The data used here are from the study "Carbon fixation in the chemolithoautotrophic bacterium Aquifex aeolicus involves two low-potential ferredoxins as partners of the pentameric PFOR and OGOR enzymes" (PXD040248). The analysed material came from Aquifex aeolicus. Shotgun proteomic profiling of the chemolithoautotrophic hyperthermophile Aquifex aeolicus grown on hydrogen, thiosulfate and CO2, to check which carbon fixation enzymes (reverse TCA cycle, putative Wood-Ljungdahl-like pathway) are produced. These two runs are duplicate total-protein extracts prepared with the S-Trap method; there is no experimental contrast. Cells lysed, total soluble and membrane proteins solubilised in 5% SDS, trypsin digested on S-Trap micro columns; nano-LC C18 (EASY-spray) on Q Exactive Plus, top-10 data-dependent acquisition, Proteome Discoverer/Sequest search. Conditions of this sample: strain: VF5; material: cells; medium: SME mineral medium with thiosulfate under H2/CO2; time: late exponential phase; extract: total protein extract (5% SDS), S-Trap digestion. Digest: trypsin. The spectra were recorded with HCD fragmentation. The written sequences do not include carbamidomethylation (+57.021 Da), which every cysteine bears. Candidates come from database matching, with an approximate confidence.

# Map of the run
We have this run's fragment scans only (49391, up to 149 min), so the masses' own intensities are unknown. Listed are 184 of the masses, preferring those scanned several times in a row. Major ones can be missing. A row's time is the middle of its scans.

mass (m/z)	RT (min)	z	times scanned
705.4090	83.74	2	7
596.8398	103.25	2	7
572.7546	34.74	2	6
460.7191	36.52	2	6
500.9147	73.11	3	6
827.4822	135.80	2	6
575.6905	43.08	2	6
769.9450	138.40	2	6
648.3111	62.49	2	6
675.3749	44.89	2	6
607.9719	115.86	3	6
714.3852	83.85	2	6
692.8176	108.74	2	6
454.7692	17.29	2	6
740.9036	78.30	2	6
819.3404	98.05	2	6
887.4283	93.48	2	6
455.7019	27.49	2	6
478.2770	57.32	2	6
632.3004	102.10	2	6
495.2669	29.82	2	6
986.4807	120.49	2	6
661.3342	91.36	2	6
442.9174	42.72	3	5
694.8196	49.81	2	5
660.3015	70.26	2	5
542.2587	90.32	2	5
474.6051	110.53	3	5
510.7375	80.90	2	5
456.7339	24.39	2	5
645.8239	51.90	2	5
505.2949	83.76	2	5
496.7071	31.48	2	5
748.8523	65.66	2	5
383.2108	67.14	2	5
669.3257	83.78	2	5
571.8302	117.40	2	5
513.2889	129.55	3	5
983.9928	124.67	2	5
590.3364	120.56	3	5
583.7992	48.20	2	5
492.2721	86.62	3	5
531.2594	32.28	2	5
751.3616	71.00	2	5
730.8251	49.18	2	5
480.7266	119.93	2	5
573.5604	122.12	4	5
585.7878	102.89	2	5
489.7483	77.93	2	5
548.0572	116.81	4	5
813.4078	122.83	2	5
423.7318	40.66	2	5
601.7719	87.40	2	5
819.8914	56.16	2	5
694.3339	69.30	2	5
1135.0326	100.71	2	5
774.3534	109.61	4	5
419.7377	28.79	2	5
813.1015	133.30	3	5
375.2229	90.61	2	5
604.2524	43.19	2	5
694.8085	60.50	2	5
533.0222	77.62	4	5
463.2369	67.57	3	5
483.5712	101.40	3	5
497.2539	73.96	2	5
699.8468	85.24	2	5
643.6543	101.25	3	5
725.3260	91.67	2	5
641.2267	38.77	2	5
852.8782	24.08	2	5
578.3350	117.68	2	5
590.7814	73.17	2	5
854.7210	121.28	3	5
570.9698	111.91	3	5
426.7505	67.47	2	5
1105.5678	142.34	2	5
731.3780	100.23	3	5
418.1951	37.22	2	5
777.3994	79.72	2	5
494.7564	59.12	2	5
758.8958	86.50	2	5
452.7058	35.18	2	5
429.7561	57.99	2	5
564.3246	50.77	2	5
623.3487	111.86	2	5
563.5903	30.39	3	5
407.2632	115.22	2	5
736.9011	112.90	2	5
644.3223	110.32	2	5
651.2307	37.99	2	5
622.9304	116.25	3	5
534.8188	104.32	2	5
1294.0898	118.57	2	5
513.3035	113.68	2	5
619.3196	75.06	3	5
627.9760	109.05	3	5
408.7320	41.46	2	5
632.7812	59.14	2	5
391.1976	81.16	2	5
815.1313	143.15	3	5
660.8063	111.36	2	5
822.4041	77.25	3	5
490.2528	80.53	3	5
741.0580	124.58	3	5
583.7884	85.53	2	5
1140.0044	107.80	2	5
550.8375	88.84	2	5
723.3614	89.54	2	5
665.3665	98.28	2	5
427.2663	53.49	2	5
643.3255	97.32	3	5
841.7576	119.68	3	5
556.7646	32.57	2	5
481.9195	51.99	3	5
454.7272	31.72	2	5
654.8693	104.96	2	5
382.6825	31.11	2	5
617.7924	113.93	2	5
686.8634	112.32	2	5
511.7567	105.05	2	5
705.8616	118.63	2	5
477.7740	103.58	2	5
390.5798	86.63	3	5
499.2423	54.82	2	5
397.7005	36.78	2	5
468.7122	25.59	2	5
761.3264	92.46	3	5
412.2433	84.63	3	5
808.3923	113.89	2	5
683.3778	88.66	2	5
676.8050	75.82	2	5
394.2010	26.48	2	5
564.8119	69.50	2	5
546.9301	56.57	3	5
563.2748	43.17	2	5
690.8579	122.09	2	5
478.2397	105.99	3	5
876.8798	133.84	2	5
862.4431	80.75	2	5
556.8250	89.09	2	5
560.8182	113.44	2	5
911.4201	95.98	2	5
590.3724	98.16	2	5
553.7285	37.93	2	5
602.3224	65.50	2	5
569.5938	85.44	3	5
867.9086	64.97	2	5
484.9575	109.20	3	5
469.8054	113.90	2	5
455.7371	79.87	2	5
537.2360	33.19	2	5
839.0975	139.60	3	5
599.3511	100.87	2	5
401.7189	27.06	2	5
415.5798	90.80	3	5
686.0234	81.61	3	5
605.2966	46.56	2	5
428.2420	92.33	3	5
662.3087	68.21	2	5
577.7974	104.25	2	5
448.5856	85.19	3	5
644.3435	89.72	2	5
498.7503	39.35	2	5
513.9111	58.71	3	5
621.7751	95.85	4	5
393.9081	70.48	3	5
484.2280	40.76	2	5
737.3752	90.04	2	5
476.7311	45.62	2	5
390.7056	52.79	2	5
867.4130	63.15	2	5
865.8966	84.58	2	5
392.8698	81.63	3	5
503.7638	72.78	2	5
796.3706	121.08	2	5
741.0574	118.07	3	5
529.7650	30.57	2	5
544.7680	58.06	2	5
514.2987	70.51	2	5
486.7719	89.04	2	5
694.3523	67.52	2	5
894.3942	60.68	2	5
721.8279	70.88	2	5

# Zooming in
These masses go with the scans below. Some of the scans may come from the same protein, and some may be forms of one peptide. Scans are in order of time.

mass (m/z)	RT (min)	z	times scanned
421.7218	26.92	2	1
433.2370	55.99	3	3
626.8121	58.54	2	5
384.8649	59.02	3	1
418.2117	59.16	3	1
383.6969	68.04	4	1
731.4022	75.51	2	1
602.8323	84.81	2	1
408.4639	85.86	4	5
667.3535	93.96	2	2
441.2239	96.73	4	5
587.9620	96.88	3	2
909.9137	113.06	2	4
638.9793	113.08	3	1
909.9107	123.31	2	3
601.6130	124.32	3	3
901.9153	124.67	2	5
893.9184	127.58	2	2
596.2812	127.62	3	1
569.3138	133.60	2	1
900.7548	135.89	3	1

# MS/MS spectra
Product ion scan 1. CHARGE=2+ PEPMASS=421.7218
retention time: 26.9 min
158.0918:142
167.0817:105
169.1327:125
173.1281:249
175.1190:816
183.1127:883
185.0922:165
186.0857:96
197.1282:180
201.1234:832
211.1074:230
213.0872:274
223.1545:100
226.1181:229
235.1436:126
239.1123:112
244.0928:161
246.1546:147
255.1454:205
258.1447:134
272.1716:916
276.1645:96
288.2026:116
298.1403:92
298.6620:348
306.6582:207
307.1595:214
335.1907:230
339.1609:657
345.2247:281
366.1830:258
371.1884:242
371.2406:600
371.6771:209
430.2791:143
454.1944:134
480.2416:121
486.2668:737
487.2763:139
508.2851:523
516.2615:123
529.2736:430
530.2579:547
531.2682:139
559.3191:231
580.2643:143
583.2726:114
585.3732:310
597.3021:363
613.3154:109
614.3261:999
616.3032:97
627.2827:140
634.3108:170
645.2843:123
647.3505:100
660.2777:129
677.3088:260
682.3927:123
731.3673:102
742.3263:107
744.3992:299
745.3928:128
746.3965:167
Peak assignments: 175.12 y1 +R, 272.17 y2 +P, 371.24 y3 +V, 486.27 y4 +D, 614.33 y5 +Q, 158.09 y1-NH3, 255.15 y2-NH3, 597.30 y5-NH3, 298.66 y5-H2O++, 211.11 b2-H2O, 454.19 b4-H2O, 201.12 a2, 169.13 internal VP-CO, 197.13 internal VP, 244.09 internal QD
Putative peptide: EVQDVPR (prob. 98%)
Protein: Nitroreductase domain-containing protein (aq_922, O67067)

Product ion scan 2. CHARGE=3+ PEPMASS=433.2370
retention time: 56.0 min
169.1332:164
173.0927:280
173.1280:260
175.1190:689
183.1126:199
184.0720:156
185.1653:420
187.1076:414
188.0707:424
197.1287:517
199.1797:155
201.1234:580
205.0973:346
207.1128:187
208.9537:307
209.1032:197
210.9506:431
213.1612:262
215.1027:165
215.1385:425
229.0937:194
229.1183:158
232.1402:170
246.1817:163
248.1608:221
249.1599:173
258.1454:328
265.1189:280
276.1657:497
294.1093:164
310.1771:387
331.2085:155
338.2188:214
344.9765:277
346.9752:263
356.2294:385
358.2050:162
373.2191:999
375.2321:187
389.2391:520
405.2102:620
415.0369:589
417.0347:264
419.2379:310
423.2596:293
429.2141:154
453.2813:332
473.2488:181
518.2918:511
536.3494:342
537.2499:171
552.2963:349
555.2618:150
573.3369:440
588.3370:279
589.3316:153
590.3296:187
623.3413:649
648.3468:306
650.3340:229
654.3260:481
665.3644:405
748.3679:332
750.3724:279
Peak assignments: none made
Putative peptide: unassigned

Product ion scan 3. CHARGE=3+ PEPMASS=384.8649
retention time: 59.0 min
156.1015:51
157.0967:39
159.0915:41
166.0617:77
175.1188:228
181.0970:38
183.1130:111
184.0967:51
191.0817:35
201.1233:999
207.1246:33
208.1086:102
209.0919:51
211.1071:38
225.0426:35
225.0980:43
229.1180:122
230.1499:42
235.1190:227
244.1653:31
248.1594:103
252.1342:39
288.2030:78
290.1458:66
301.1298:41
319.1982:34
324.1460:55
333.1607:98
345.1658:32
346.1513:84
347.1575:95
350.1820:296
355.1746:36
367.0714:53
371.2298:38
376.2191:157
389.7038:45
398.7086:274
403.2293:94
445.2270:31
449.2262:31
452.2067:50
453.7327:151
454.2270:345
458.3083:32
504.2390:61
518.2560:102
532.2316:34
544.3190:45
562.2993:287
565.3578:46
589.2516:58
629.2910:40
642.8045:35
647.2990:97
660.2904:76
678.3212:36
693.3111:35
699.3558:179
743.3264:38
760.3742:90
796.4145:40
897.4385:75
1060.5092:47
Peak assignments: 248.16 y2 +TK, 319.20 y3 +A, 376.22 y4 +G, 562.30 y5 +W, 699.36 y6 +H, 350.18 y6++, 796.41 y7 +P, 398.71 y7++, 229.12 b2 +DL, 454.23 b4 +QP, 230.15 y2-H2O, 389.70 y7-H2O++, 453.73 y8-H2O++, 211.11 b2-H2O, 201.12 a2, 207.12 internal PH-CO, 235.12 internal PH, 324.15 internal HW, 452.21 internal HWGA, 159.09 imm W
Putative peptide: DLQPHWGATK (prob. 99%)
Protein: Large ribosomal subunit protein uL15 (rplO, O67561)

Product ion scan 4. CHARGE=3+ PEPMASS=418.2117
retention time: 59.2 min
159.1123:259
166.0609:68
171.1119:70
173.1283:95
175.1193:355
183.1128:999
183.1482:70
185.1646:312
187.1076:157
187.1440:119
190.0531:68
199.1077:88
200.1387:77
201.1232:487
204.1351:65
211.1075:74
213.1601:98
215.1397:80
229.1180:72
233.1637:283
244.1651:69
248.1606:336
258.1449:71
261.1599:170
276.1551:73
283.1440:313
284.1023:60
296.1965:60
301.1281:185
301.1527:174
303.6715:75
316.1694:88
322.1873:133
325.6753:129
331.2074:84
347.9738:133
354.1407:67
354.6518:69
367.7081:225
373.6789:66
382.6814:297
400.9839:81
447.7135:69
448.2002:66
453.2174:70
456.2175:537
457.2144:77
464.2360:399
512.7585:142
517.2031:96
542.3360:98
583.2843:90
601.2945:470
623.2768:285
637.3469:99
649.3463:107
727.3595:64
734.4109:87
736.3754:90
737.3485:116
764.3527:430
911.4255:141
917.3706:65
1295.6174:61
Peak assignments: 248.16 y2 +TK, 464.24 y4 +SE, 601.29 y5 +H, 301.15 y5++, 764.35 y6 +Y, 382.68 y6++, 911.43 y7 +F, 456.22 y7++, 512.76 y8++ +L, 229.12 b2 +EV, 583.28 y5-H2O, 373.68 y6-H2O++, 211.11 b2-H2O, 201.12 a2, 354.14 internal HSE, 448.20 internal FYH, 517.20 internal YHSE
Putative peptide: EVLFYHSETK (prob. 99%)
Protein: Nitroreductase domain-containing protein (aq_922, O67067)

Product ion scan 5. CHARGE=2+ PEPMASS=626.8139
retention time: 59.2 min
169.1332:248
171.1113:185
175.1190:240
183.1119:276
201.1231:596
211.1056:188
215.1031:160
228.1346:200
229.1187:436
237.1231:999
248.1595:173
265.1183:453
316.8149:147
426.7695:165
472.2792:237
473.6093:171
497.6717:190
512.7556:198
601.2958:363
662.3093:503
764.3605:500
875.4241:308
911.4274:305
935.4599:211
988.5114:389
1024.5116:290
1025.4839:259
Same neutral mass as scan 4, at another charge and at about the same time. Recurring here: that scan's b2, y2, y5, y6, y7 and y8++.
Peak assignments: 248.16 y2 +TK, 601.30 y5 +HSE, 764.36 y6 +Y, 911.43 y7 +F, 1024.51 y8 +L, 512.76 y8++, 229.12 b2 +EV, 211.11 b2-H2O, 201.12 a2
Putative peptide: EVLFYHSETK (prob. 99%)
Protein: Nitroreductase domain-containing protein (aq_922, O67067)

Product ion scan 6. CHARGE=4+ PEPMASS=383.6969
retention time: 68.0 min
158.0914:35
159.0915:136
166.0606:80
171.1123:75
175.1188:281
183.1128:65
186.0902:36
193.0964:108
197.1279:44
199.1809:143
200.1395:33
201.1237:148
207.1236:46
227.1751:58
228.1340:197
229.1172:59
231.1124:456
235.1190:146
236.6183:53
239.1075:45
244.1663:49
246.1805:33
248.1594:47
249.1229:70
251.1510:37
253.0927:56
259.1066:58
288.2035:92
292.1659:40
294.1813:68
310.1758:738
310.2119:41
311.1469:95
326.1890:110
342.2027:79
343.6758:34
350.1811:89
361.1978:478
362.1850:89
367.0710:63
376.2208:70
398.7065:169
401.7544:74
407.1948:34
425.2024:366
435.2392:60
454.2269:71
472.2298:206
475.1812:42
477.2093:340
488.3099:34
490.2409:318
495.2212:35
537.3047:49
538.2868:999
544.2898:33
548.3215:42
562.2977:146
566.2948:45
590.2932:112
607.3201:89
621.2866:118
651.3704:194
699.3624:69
Relative to scan 3, this peptide measures about 379.19 Da heavier. Shared peaks include scan 3's y2, y4, y5, y6, y6++ and y7++.
Peak assignments: 248.16 y2 +TK, 376.22 y4 +GA, 562.30 y5 +W, 699.36 y6 +H, 350.18 y6++, 398.71 y7++ +P, 495.22 b4, 544.29 y5-H2O, 454.23 y8-NH3++, 362.19 b3-H2O, 477.21 b4-H2O, 239.11 b4-H2O++, 590.29 b5-H2O, 159.09 imm W
Putative peptide: ELHDLQPHWGATK (prob. 99%)
Protein: Large ribosomal subunit protein uL15 (rplO, O67561)

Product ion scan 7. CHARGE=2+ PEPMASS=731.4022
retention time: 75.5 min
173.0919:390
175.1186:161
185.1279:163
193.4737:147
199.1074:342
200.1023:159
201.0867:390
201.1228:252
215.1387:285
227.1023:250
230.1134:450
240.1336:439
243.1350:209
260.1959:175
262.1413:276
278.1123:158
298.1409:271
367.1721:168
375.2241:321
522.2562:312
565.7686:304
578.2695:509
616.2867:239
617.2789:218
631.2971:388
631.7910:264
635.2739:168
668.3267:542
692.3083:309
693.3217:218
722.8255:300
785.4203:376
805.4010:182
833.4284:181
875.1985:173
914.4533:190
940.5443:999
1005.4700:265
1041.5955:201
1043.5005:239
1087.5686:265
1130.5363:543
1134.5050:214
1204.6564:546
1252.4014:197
Peak assignments: 262.14 y2 +DK, 375.22 y3 +I, 940.54 y9, 1041.60 y10 +T, 1204.66 y11 +Y, 522.26 b4, 1087.57 b10, 240.13 b2-H2O, 914.45 b8-NH3
Putative peptide: KEYTPVNVGVIDK (prob. 90%)
Protein: Large ribosomal subunit protein uL15 (rplO, O67561)

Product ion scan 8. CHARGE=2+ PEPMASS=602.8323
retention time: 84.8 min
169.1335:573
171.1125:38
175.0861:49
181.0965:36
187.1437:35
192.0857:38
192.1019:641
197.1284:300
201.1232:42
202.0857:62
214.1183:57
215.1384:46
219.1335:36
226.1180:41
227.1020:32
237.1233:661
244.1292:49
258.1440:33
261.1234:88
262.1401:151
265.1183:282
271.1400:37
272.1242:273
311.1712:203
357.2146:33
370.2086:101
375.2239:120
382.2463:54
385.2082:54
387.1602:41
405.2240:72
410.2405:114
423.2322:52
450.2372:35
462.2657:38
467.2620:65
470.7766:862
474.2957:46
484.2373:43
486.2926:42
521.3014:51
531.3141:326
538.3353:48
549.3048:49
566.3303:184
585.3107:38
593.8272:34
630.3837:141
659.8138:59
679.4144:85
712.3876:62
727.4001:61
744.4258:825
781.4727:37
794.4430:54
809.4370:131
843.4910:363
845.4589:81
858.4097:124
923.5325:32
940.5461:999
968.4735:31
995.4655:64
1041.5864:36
Relative to scan 7, the neutral mass is about 257.14 Da lighter. Recurring here: scan 7's y2, y3, y9 and y10. Moved by the same mass: that scan's b4 to 265.12 (b2 here).
Peak assignments: 262.14 y2 +DK, 375.22 y3 +I, 474.30 y4 +V, 531.31 y5 +G, 630.38 y6 +V, 744.43 y7 +N, 843.49 y8 +V, 940.55 y9 +P, 470.78 y9++, 1041.59 y10 +T, 521.30 y10++, 265.12 b2 +YT, 244.13 y2-H2O, 357.21 y3-H2O, 727.40 y7-NH3, 462.27 y9-NH3++, 237.12 a2, 593.83 parent-H2O++, 169.13 internal PV-CO, 197.13 internal PV, 214.12 internal VN, 271.14 internal NVG, 311.17 internal PVN, 370.21 internal VNVG, 385.21 internal GVID, 410.24 internal PVNV, 467.26 internal PVNVG, 566.33 internal PVNVGV
Putative peptide: YTPVNVGVIDK (prob. 99%)
Protein: Large ribosomal subunit protein uL15 (rplO, O67561)

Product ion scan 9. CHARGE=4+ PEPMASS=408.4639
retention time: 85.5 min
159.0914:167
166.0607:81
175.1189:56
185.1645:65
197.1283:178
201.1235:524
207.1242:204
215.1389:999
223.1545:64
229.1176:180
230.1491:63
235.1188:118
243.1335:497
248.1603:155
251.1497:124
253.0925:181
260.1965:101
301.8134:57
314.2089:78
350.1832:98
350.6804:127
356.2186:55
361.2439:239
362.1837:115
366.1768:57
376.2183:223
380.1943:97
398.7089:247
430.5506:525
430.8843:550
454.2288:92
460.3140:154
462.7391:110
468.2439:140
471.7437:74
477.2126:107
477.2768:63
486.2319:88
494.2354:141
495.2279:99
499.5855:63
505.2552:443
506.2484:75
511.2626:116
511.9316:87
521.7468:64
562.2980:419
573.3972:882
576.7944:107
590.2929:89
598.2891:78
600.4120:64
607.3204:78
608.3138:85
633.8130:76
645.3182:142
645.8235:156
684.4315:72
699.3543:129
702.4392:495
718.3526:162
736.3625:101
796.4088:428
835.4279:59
Against scan 6, this peptide measures about 99.07 Da heavier. The peaks in common include scan 6's y2, y4, y5, y6, y6++ and y7++.
Peak assignments: 248.16 y2 +TK, 376.22 y4 +GA, 562.30 y5 +W, 699.35 y6 +H, 350.18 y6++, 796.41 y7 +P, 398.71 y7++, 462.74 y8++ +Q, 576.79 y10++ +DL, 645.32 y11++ +H, 430.55 y11+++, 468.24 y12+++ +L, 511.26 y13+++ +E, 229.12 b2 +VE, 835.43 b7, 230.15 y2-H2O, 454.23 y8-NH3++, 201.12 a2, 314.21 a3, 362.18 internal ELH-H2O, 366.18 internal LHD, 380.19 internal ELH, 494.24 internal HDLQ, 159.09 imm W, 430.88 y11+++ 13C, 645.82 y11++ 13C
Putative peptide: VELHDLQPHWGATK (prob. 99%)
Protein: Large ribosomal subunit protein uL15 (rplO, O67561)

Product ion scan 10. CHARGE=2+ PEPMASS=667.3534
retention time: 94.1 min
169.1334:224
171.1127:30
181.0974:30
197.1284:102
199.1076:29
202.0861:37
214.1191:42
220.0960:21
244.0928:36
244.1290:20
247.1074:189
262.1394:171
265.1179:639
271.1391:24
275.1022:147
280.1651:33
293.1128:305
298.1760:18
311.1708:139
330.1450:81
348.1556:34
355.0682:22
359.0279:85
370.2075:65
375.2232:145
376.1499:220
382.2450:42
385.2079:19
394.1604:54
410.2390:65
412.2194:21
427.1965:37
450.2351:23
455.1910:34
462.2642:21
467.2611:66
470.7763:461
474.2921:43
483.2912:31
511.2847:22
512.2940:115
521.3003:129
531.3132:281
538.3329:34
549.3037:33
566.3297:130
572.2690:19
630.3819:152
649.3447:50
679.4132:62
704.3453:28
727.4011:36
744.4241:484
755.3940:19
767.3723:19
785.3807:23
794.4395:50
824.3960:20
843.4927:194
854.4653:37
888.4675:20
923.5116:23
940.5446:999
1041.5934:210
Against scan 7, this peptide measures about 128.10 Da lighter. The peaks in common include that scan's y2, y3, y9 and y10. Moved by the same mass: that scan's b4 to 394.16 (b3 here).
Peak assignments: 262.14 y2 +DK, 375.22 y3 +I, 474.29 y4 +V, 531.31 y5 +G, 630.38 y6 +V, 744.42 y7 +N, 843.49 y8 +V, 940.54 y9 +P, 470.78 y9++, 1041.59 y10 +T, 521.30 y10++, 293.11 b2 +EY, 394.16 b3 +T, 244.13 y2-H2O, 727.40 y7-NH3, 923.51 y9-NH3, 462.26 y9-NH3++, 512.29 y10-H2O++, 275.10 b2-H2O, 376.15 b3-H2O, 572.27 b5-H2O, 785.38 b7-H2O, 265.12 a2, 169.13 internal PV-CO, 171.11 internal TP-CO, 181.10 internal TP-H2O, 197.13 internal PV, 199.11 internal TP, 214.12 internal VN, 271.14 internal NVG, 280.17 internal TPV-H2O, 298.18 internal TPV, 311.17 internal PVN, 370.21 internal VNVG, 385.21 internal GVID, 410.24 internal PVNV, 412.22 internal TPVN, 467.26 internal PVNVG, 566.33 internal PVNVGV
Putative peptide: EYTPVNVGVIDK (prob. 99%)
Protein: Large ribosomal subunit protein uL15 (rplO, O67561)

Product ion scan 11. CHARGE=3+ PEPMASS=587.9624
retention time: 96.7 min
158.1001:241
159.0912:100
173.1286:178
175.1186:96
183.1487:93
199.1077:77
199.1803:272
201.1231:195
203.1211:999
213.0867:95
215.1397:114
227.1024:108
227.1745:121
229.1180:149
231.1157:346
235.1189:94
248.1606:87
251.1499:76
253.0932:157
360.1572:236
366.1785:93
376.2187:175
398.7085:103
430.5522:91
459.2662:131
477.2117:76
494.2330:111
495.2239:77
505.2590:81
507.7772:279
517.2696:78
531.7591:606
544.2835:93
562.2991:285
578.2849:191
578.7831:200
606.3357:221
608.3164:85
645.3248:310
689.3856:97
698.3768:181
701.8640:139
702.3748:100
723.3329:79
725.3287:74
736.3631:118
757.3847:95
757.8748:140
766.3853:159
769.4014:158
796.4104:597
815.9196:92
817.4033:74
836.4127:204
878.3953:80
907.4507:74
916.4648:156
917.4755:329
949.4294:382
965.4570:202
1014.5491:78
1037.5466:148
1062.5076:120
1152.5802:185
Against scan 9, the neutral mass is about 131.04 Da heavier. Recurring here: that scan's y2, y4, y5, y7, y7++ and y11++. Moved by the same mass: scan 9's b2 to 360.16 (b3 here).
Peak assignments: 248.16 y2 +TK, 376.22 y4 +GA, 562.30 y5 +W, 796.41 y7 +PH, 398.71 y7++, 1037.55 y9 +LQ, 1152.58 y10 +D, 645.32 y11++ +H, 701.86 y12++ +L, 766.39 y13++ +E, 815.92 y14++ +V, 231.12 b2 +MV, 360.16 b3 +E, 725.33 b6 +LHD, 544.28 y5-H2O, 757.38 y13-H2O++, 203.12 a2, 201.12 internal VE-CO, 229.12 internal VE, 235.12 internal PH, 251.15 internal LH, 253.09 internal HD, 366.18 internal LHD, 494.23 internal HDLQ, 159.09 imm W
Putative peptide: MVELHDLQPHWGATK (prob. 99%)
Protein: Large ribosomal subunit protein uL15 (rplO, O67561)

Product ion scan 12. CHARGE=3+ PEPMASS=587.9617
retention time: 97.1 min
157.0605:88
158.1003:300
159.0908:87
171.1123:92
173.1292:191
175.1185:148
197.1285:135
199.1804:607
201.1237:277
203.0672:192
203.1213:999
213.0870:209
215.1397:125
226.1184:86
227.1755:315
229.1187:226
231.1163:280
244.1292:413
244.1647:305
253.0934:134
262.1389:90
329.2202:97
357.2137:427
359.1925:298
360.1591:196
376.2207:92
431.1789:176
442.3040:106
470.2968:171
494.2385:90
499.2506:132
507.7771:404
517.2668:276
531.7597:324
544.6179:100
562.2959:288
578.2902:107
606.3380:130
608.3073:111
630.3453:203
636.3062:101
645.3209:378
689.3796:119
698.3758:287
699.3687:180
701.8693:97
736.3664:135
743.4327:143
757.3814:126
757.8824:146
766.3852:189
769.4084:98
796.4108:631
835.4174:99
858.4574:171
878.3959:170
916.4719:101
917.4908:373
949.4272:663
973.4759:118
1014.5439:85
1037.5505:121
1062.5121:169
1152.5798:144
Same precursor as scan 11 and at about the same time. Shared peaks include scan 11's y4, y5, y7, y9, y10, y11++, y12++ and y13++.
Peak assignments: 376.22 y4, 562.30 y5 +W, 699.37 y6 +H, 796.41 y7 +P, 1037.55 y9 +LQ, 1152.58 y10 +D, 645.32 y11++ +H, 701.87 y12++ +L, 766.39 y13++ +E, 231.12 b2 +MV, 360.16 b3 +E, 359.19 y4-NH3, 757.38 y13-H2O++, 757.88 y13-NH3++, 203.12 a2, 494.24 internal HDLQ, 159.09 imm W
Putative peptide: MVELHDLQPHWGATK (prob. 99%)
Protein: Large ribosomal subunit protein uL15 (rplO, O67561)

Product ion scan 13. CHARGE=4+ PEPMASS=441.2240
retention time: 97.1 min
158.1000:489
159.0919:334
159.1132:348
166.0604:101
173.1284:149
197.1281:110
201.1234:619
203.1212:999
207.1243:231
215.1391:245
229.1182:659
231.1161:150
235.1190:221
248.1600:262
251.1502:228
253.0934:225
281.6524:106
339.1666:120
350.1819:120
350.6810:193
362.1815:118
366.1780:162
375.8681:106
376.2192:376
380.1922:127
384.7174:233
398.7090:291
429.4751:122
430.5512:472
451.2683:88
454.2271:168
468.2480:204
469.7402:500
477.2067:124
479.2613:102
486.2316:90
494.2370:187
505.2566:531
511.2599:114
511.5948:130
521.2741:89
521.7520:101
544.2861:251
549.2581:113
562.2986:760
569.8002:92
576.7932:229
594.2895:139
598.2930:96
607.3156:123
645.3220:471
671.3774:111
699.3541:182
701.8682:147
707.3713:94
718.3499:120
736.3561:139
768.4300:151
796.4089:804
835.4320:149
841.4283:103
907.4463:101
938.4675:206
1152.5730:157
The same neutral mass as scan 11, in a different charge state and at about the same time. The peaks in common include scan 11's y2, y4, y5, y7, y7++, y10, y11++ and y12++.
Peak assignments: 248.16 y2 +TK, 376.22 y4 +GA, 562.30 y5 +W, 281.65 y5++, 699.35 y6 +H, 350.18 y6++, 796.41 y7 +P, 398.71 y7++, 1152.57 y10 +DLQ, 576.79 y10++, 645.32 y11++ +H, 430.55 y11+++, 701.87 y12++ +L, 468.25 y12+++, 511.26 y13+++ +E, 544.29 y14+++ +V, 231.12 b2 +MV, 907.45 y8-NH3, 454.23 y8-NH3++, 203.12 a2, 201.12 internal VE-CO, 207.12 internal PH-CO, 229.12 internal VE, 235.12 internal PH, 251.15 internal LH, 253.09 internal HD, 362.18 internal ELH-H2O, 366.18 internal LHD, 380.19 internal ELH, 479.26 internal VELH, 494.24 internal HDLQ, 549.26 internal QPHW, 159.09 imm W, 511.59 y13+++ 13C
Putative peptide: MVELHDLQPHWGATK (prob. 99%)
Protein: Large ribosomal subunit protein uL15 (rplO, O67561)

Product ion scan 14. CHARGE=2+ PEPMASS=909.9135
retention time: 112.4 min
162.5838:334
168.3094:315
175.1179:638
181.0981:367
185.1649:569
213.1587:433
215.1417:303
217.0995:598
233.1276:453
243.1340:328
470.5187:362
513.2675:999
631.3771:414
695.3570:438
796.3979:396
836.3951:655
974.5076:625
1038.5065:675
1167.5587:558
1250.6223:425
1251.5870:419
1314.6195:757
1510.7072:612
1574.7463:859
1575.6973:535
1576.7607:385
Peak assignments: 175.12 y1 +R, 695.36 y5, 796.40 y6 +T, 1038.51 y9 +GGQ, 1167.56 y10 +E, 1314.62 y11 +F, 1574.75 y13 +PY, 836.40 y14++ +P, 974.51 y9-CH4SO, 1250.62 y11-CH4SO, 181.10 b2-CH4SO, 217.10 a2
Putative peptide: M[+15.9949]PPYFEGGQTPLYM[+15.9949]R (prob. 99%)
Protein: Large ribosomal subunit protein uL15 (rplO, O67561)

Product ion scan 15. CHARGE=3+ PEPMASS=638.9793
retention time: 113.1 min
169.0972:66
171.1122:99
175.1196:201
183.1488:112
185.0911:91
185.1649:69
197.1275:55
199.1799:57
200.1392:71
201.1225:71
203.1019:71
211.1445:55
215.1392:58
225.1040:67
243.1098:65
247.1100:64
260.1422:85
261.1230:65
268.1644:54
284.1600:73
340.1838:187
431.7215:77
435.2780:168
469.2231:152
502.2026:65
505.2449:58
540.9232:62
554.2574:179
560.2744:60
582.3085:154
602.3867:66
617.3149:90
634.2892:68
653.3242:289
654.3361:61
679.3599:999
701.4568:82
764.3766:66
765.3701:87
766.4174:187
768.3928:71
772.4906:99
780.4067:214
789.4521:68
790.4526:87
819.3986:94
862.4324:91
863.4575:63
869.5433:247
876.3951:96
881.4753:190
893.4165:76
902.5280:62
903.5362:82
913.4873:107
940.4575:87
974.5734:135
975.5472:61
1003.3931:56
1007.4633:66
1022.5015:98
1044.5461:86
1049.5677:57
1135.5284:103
Peak assignments: 175.12 y1 +R, 469.22 y3 +YM, 582.31 y4 +L, 679.36 y5 +P, 340.18 y5++, 780.41 y6 +T, 1022.50 y9 +GGQ, 260.14 b2 +KM, 617.31 b5 +PPY, 764.38 b6 +F, 893.42 b7 +E, 1007.46 b9 +GG, 1135.53 b10 +Q, 819.40 y14-H2O++, 876.40 b7-NH3, 243.11 internal GGQ, 505.24 internal PPYF, 634.29 internal PPYFE
Putative peptide: KMPPYFEGGQTPLYMR (prob. 99%)
Protein: Large ribosomal subunit protein uL15 (rplO, O67561)
Probable second peptide in the scan: GIEGKPGELYPAVTIAVAK (3+), giving 171.11 b2, 602.39 y6, 701.46 y7, 768.39 b8, 772.49 y8, 869.54 y9, 881.48 b9

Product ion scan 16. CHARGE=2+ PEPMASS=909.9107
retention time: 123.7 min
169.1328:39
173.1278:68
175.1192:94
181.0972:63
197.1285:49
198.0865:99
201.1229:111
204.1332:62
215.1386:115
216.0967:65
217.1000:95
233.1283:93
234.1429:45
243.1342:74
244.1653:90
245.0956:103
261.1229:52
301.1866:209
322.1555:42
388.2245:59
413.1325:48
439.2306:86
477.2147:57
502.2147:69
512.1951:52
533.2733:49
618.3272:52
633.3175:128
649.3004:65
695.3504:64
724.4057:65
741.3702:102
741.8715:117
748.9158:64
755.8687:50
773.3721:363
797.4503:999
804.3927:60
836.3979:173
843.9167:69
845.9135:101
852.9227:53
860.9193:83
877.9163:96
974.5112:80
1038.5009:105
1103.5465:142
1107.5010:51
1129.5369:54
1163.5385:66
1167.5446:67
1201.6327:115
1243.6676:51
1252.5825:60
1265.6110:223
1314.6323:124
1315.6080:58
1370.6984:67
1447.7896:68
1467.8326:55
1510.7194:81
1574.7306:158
Same precursor as scan 14, but 11 min later. Shared peaks include that scan's y1, y5, y9, y10, y11, y13 and y14++.
Peak assignments: 175.12 y1 +R, 322.16 y2 +M[+15.9949], 695.35 y5 +PLY, 1038.50 y9, 1167.54 y10 +E, 1314.63 y11 +F, 1574.73 y13 +PY, 836.40 y14++ +P, 245.10 b2 +M[+15.9949]P, 974.51 y9-CH4SO, 1103.55 y10-CH4SO, 649.30 y11-NH3++, 804.39 y14-CH4SO++, 181.10 b2-CH4SO, 217.10 a2, 877.92 parent-CH4SO++
Putative peptide: M[+15.9949]PPYFEGGQTPLYM[+15.9949]R (prob. 99%)
Protein: Large ribosomal subunit protein uL15 (rplO, O67561)

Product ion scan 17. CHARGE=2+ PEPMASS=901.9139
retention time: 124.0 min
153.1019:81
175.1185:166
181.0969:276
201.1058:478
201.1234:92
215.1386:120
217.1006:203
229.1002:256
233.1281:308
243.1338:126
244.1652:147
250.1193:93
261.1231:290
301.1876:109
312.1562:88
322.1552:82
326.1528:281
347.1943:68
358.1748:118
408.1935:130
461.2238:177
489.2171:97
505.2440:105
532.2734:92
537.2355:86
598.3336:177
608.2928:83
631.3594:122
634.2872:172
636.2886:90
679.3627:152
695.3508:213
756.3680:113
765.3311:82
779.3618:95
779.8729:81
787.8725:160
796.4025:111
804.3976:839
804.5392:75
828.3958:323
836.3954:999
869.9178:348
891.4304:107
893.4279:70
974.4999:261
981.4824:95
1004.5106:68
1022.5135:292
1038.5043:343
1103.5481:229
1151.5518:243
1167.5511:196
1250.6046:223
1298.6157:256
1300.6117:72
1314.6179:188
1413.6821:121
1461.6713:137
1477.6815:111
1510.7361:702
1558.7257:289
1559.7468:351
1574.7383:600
Against scan 16, the neutral mass is about 15.99 Da lighter. Shared peaks include that scan's y1, y2, y5, y9, y10, y11, y13 and y14++. Shifted by that mass: that scan's b2 to 229.10.
Peak assignments: 175.12 y1 +R, 322.16 y2 +M[+15.9949], 695.35 y5 +PLY, 796.40 y6 +T, 981.48 y8 +GQ, 1038.50 y9 +G, 1167.55 y10 +E, 1314.62 y11 +F, 1477.68 y12 +Y, 1574.74 y13 +P, 787.87 y13++, 836.40 y14++ +P, 229.10 b2 +MP, 326.15 b3 +P, 489.22 b4 +Y, 636.29 b5 +F, 765.33 b6 +E, 631.36 y5-CH4SO, 974.50 y9-CH4SO, 1103.55 y10-CH4SO, 1413.68 y12-CH4SO, 1510.74 y13-CH4SO, 804.40 y14-CH4SO++, 1300.61 b12-H2O, 201.11 a2, 461.22 a4, 608.29 a5, 869.92 parent-CH4SO++, 358.17 internal PPY, 408.19 internal PYF, 505.24 internal PPYF, 537.24 internal PYFE, 634.29 internal PPYFE
Putative peptide: MPPYFEGGQTPLYM[+15.9949]R (prob. 99%)
Protein: Large ribosomal subunit protein uL15 (rplO, O67561)

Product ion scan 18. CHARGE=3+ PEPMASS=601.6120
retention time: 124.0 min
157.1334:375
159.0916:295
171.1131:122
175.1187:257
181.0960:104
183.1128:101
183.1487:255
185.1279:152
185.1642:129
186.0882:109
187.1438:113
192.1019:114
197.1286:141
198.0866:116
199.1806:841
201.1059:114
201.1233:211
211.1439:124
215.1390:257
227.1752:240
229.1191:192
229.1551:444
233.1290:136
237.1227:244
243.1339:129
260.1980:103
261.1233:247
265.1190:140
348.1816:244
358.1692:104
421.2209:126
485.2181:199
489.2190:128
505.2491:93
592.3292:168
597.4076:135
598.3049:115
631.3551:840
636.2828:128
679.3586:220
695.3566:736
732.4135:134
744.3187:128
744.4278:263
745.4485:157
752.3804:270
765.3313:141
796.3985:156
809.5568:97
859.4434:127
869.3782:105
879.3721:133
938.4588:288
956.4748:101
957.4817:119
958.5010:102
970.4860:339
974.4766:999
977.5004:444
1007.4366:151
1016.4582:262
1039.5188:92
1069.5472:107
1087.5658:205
The same neutral mass as scan 17, in a different charge state and at about the same time. The peaks in common include scan 17's b4, b5, b6, y1, y5 and y6.
Peak assignments: 175.12 y1 +R, 485.22 y3 +YM[+15.9949], 598.30 y4 +L, 695.36 y5 +P, 348.18 y5++, 796.40 y6 +T, 489.22 b4, 636.28 b5 +F, 765.33 b6 +E, 879.37 b8 +GG, 1007.44 b9 +Q, 421.22 y3-CH4SO, 631.36 y5-CH4SO, 201.11 a2
Putative peptide: MPPYFEGGQTPLYM[+15.9949]R (prob. 99%)
Protein: Large ribosomal subunit protein uL15 (rplO, O67561)

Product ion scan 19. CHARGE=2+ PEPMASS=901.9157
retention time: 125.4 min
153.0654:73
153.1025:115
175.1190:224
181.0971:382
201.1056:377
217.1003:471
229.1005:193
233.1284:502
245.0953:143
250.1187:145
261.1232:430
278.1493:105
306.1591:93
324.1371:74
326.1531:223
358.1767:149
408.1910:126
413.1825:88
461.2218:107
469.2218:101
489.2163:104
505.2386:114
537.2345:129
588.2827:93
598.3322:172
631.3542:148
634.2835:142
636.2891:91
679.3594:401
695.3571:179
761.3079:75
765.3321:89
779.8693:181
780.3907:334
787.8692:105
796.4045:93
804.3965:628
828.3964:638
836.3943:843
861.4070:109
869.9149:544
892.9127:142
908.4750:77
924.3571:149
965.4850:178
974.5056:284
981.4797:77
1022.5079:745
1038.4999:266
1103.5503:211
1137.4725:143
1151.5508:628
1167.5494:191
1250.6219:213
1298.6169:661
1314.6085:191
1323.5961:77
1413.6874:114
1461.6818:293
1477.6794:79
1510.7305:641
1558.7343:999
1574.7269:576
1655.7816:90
Against scan 16, the neutral mass is about 15.99 Da lighter. The peaks in common include that scan's b2 and y1. Moved by the same mass: that scan's y2 to 306.16, y5 to 679.36, y9 to 1022.51, y10 to 1151.55, y11 to 1298.62.
Peak assignments: 175.12 y1 +R, 306.16 y2 +M, 469.22 y3 +Y, 679.36 y5 +PL, 965.49 y8 +GQT, 1022.51 y9 +G, 1151.55 y10 +E, 1298.62 y11 +F, 1461.68 y12 +Y, 1558.73 y13 +P, 779.87 y13++, 1655.78 y14 +P, 828.40 y14++, 245.10 b2 +M[+15.9949]P, 181.10 b2-CH4SO, 278.15 b3-CH4SO, 324.14 b3-H2O, 588.28 b5-CH4SO, 217.10 a2, 869.91 parent-CH4SO++, 892.91 parent-H2O++, 358.18 internal PPY, 408.19 internal PYF, 537.23 internal PYFE, 634.28 internal PPYFE
Putative peptide: M[+15.9949]PPYFEGGQTPLYMR (prob. 99%)
Protein: Large ribosomal subunit protein uL15 (rplO, O67561)

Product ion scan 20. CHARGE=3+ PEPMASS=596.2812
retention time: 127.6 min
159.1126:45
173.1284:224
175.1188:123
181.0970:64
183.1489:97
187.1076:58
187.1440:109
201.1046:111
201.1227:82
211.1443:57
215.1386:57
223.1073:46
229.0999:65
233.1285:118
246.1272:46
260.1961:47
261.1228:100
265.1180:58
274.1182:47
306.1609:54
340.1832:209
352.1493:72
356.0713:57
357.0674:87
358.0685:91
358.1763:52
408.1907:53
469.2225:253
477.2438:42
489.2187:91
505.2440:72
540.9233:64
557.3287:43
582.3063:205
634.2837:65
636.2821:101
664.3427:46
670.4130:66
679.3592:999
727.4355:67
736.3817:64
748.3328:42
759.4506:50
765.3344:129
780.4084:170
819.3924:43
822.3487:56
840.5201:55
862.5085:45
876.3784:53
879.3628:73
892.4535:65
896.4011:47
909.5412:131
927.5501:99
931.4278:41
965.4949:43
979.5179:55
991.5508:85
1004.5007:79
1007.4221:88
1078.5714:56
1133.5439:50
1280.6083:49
Relative to scan 17, the neutral mass is about 15.99 Da lighter. Recurring here: that scan's b2, b4, b5, b6 and y1. Shifted by that mass: scan 17's y2 to 306.16, y5 to 679.36, y6 to 780.41, y8 to 965.49.
Peak assignments: 175.12 y1 +R, 306.16 y2 +M, 469.22 y3 +Y, 582.31 y4 +L, 679.36 y5 +P, 340.18 y5++, 780.41 y6 +T, 965.49 y8 +GQ, 229.10 b2 +MP, 489.22 b4 +PY, 636.28 b5 +F, 765.33 b6 +E, 822.35 b7 +G, 879.36 b8 +G, 1007.42 b9 +Q, 1004.50 y9-H2O, 1133.54 y10-H2O, 1280.61 y11-H2O, 819.39 y14-H2O++, 201.10 a2, 183.15 internal PL-CO, 211.14 internal PL, 233.13 internal PY-CO, 261.12 internal PY, 358.18 internal PPY, 408.19 internal PYF, 505.24 internal PPYF, 634.28 internal PPYFE
Putative peptide: MPPYFEGGQTPLYMR (prob. 99%)
Protein: Large ribosomal subunit protein uL15 (rplO, O67561)

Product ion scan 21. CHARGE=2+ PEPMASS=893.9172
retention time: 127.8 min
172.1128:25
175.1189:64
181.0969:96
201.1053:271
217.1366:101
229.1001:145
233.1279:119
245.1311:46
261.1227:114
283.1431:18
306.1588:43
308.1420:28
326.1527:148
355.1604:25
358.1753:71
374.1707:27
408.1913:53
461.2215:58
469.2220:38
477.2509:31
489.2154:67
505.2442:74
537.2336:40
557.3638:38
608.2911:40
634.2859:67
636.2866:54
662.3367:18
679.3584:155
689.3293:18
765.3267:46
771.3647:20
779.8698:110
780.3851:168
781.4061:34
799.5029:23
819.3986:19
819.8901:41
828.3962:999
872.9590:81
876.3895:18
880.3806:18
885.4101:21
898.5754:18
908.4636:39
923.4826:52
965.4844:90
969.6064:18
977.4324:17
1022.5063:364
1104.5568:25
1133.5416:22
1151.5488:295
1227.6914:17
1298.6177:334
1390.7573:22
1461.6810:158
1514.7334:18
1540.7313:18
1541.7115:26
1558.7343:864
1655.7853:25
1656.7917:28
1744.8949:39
The same neutral mass as scan 20, in a different charge state and at about the same time. Shared peaks include scan 20's b4, b5, b6, y1, y2, y3, y5 and y8.
Peak assignments: 175.12 y1 +R, 306.16 y2 +M, 469.22 y3 +Y, 679.36 y5 +PL, 908.46 y7 +QT, 965.48 y8 +G, 1022.51 y9 +G, 1151.55 y10 +E, 1298.62 y11 +F, 1461.68 y12 +Y, 1558.73 y13 +P, 779.87 y13++, 1655.79 y14 +P, 828.40 y14++, 229.10 b2 +MP, 326.15 b3 +P, 489.22 b4 +Y, 636.29 b5 +F, 765.33 b6 +E, 662.34 y5-NH3, 1133.54 y10-H2O, 1540.73 y13-H2O, 1541.71 y13-NH3, 819.40 y14-H2O++, 819.89 y14-NH3++, 308.14 b3-H2O, 201.11 a2, 461.22 a4, 608.29 a5, 885.41 parent-NH3++, 233.13 internal PY-CO, 261.12 internal PY, 358.18 internal PPY, 408.19 internal PYF, 505.24 internal PPYF, 537.23 internal PYFE, 634.29 internal PPYFE, 1656.79 y14 13C
Putative peptide: MPPYFEGGQTPLYMR (prob. 99%)
Protein: Large ribosomal subunit protein uL15 (rplO, O67561)

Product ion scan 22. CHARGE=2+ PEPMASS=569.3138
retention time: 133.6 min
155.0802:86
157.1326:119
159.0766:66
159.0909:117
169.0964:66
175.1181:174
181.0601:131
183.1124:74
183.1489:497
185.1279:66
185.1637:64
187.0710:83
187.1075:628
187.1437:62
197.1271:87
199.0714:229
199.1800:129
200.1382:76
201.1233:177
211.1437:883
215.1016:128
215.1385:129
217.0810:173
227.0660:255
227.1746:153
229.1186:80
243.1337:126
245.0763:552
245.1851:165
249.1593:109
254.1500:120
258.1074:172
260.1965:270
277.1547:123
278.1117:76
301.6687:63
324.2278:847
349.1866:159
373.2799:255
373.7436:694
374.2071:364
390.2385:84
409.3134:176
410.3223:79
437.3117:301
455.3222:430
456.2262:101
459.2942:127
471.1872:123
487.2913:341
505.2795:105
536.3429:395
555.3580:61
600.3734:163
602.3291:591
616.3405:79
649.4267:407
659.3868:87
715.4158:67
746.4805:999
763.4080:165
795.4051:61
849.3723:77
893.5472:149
Peak assignments: 260.20 y2 +LK, 373.28 y3 +L, 536.34 y4 +Y, 649.43 y5 +L, 746.48 y6 +P, 373.74 y6++, 893.55 y7 +F, 245.08 b2 +ED, 227.07 b2-H2O, 471.19 b4-H2O, 217.08 a2, 374.21 internal PLY, 390.24 internal LYL, 487.29 internal PLYL, 600.37 internal PLYLL
Putative peptide: EDFPLYLLK (prob. 99%)
Protein: Nitroreductase domain-containing protein (aq_922, O67067)

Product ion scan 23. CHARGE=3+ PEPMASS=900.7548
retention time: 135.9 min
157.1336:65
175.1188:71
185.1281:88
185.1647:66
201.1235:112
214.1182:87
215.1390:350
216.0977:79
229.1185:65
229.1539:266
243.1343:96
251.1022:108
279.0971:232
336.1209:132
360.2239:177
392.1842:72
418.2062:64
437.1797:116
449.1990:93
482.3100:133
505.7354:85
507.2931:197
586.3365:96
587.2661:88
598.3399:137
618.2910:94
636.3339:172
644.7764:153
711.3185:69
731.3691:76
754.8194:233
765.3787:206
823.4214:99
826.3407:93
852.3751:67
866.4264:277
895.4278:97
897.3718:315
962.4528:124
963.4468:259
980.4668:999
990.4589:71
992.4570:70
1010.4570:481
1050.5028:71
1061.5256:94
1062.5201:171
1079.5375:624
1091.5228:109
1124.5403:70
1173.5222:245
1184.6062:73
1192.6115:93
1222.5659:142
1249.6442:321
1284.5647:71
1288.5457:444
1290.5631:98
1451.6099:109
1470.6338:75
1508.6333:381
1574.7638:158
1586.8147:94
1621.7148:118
Peak assignments: 360.22 y3 +NVK, 507.29 y4 +F, 636.33 y5 +E, 765.38 y6 +E, 866.43 y7 +T, 980.47 y8 +N, 1079.54 y9 +V, 1192.61 y10 +L, 1249.64 y11 +G, 437.18 b4, 826.34 b7 +PYE, 897.37 b8 +A, 1010.46 b9 +L, 505.74 b9++, 1173.52 b10 +Y, 587.27 b10++, 1288.55 b11 +D, 644.78 b11++, 1451.61 b12 +Y, 1508.63 b13 +G, 754.82 b13++, 1621.71 b14 +L, 229.15 y2-NH3, 962.45 y8-H2O, 963.45 y8-NH3, 1061.53 y9-H2O, 1062.52 y9-NH3, 992.46 b9-H2O, 157.13 internal AL-CO, 185.13 internal AL, 214.12 internal VN, 216.10 internal NT, 251.10 internal YD-CO, 279.10 internal YD, 336.12 internal DYG, 392.18 internal LYD
Putative peptide: DPSHPYEALYDYGLVNTEEFNVK (prob. 99%)
Protein: Nitroreductase domain-containing protein (aq_922, O67067)

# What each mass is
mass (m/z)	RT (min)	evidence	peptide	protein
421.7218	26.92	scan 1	EVQDVPR	Nitroreductase domain-containing protein (O67067)
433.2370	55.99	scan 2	not assigned	-
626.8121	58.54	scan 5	EVLFYHSETK	Nitroreductase domain-containing protein (O67067)
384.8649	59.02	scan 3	DLQPHWGATK	rplO
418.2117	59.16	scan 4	EVLFYHSETK	Nitroreductase domain-containing protein (O67067)
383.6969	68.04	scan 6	ELHDLQPHWGATK	rplO
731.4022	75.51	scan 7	KEYTPVNVGVIDK	rplO
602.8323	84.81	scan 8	YTPVNVGVIDK	rplO
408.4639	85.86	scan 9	VELHDLQPHWGATK	rplO
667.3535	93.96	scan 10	EYTPVNVGVIDK	rplO
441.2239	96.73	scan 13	MVELHDLQPHWGATK	rplO
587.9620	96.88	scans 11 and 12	MVELHDLQPHWGATK	rplO
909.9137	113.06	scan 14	M[+15.9949]PPYFEGGQTPLYM[+15.9949]R	rplO
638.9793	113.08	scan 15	KMPPYFEGGQTPLYMR	rplO
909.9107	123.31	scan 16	M[+15.9949]PPYFEGGQTPLYM[+15.9949]R	rplO
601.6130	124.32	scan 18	MPPYFEGGQTPLYM[+15.9949]R	rplO
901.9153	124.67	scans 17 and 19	MPPYFEGGQTPLYM[+15.9949]R	rplO
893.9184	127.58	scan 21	MPPYFEGGQTPLYMR	rplO
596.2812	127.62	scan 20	MPPYFEGGQTPLYMR	rplO
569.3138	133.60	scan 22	EDFPLYLLK	Nitroreductase domain-containing protein (O67067)
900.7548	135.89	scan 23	DPSHPYEALYDYGLVNTEEFNVK	Nitroreductase domain-containing protein (O67067)

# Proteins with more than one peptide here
- Scans 1, 4, 5, 22 and 23: 4 peptides of Nitroreductase domain-containing protein (aq_922, O67067). These scans cover residues 6-15, 53-75, 245-251 and 410-418 of its 538 residues.
- Scans 3, 6, 7, 8, 9, 10, 11, 12, 13, 14, 15, 16, 17, 18, 19, 20 and 21: 9 peptides of Large ribosomal subunit protein uL15 (rplO, O67561). These scans cover residues 1-15, 47-62 and 74-86 of its 149 residues.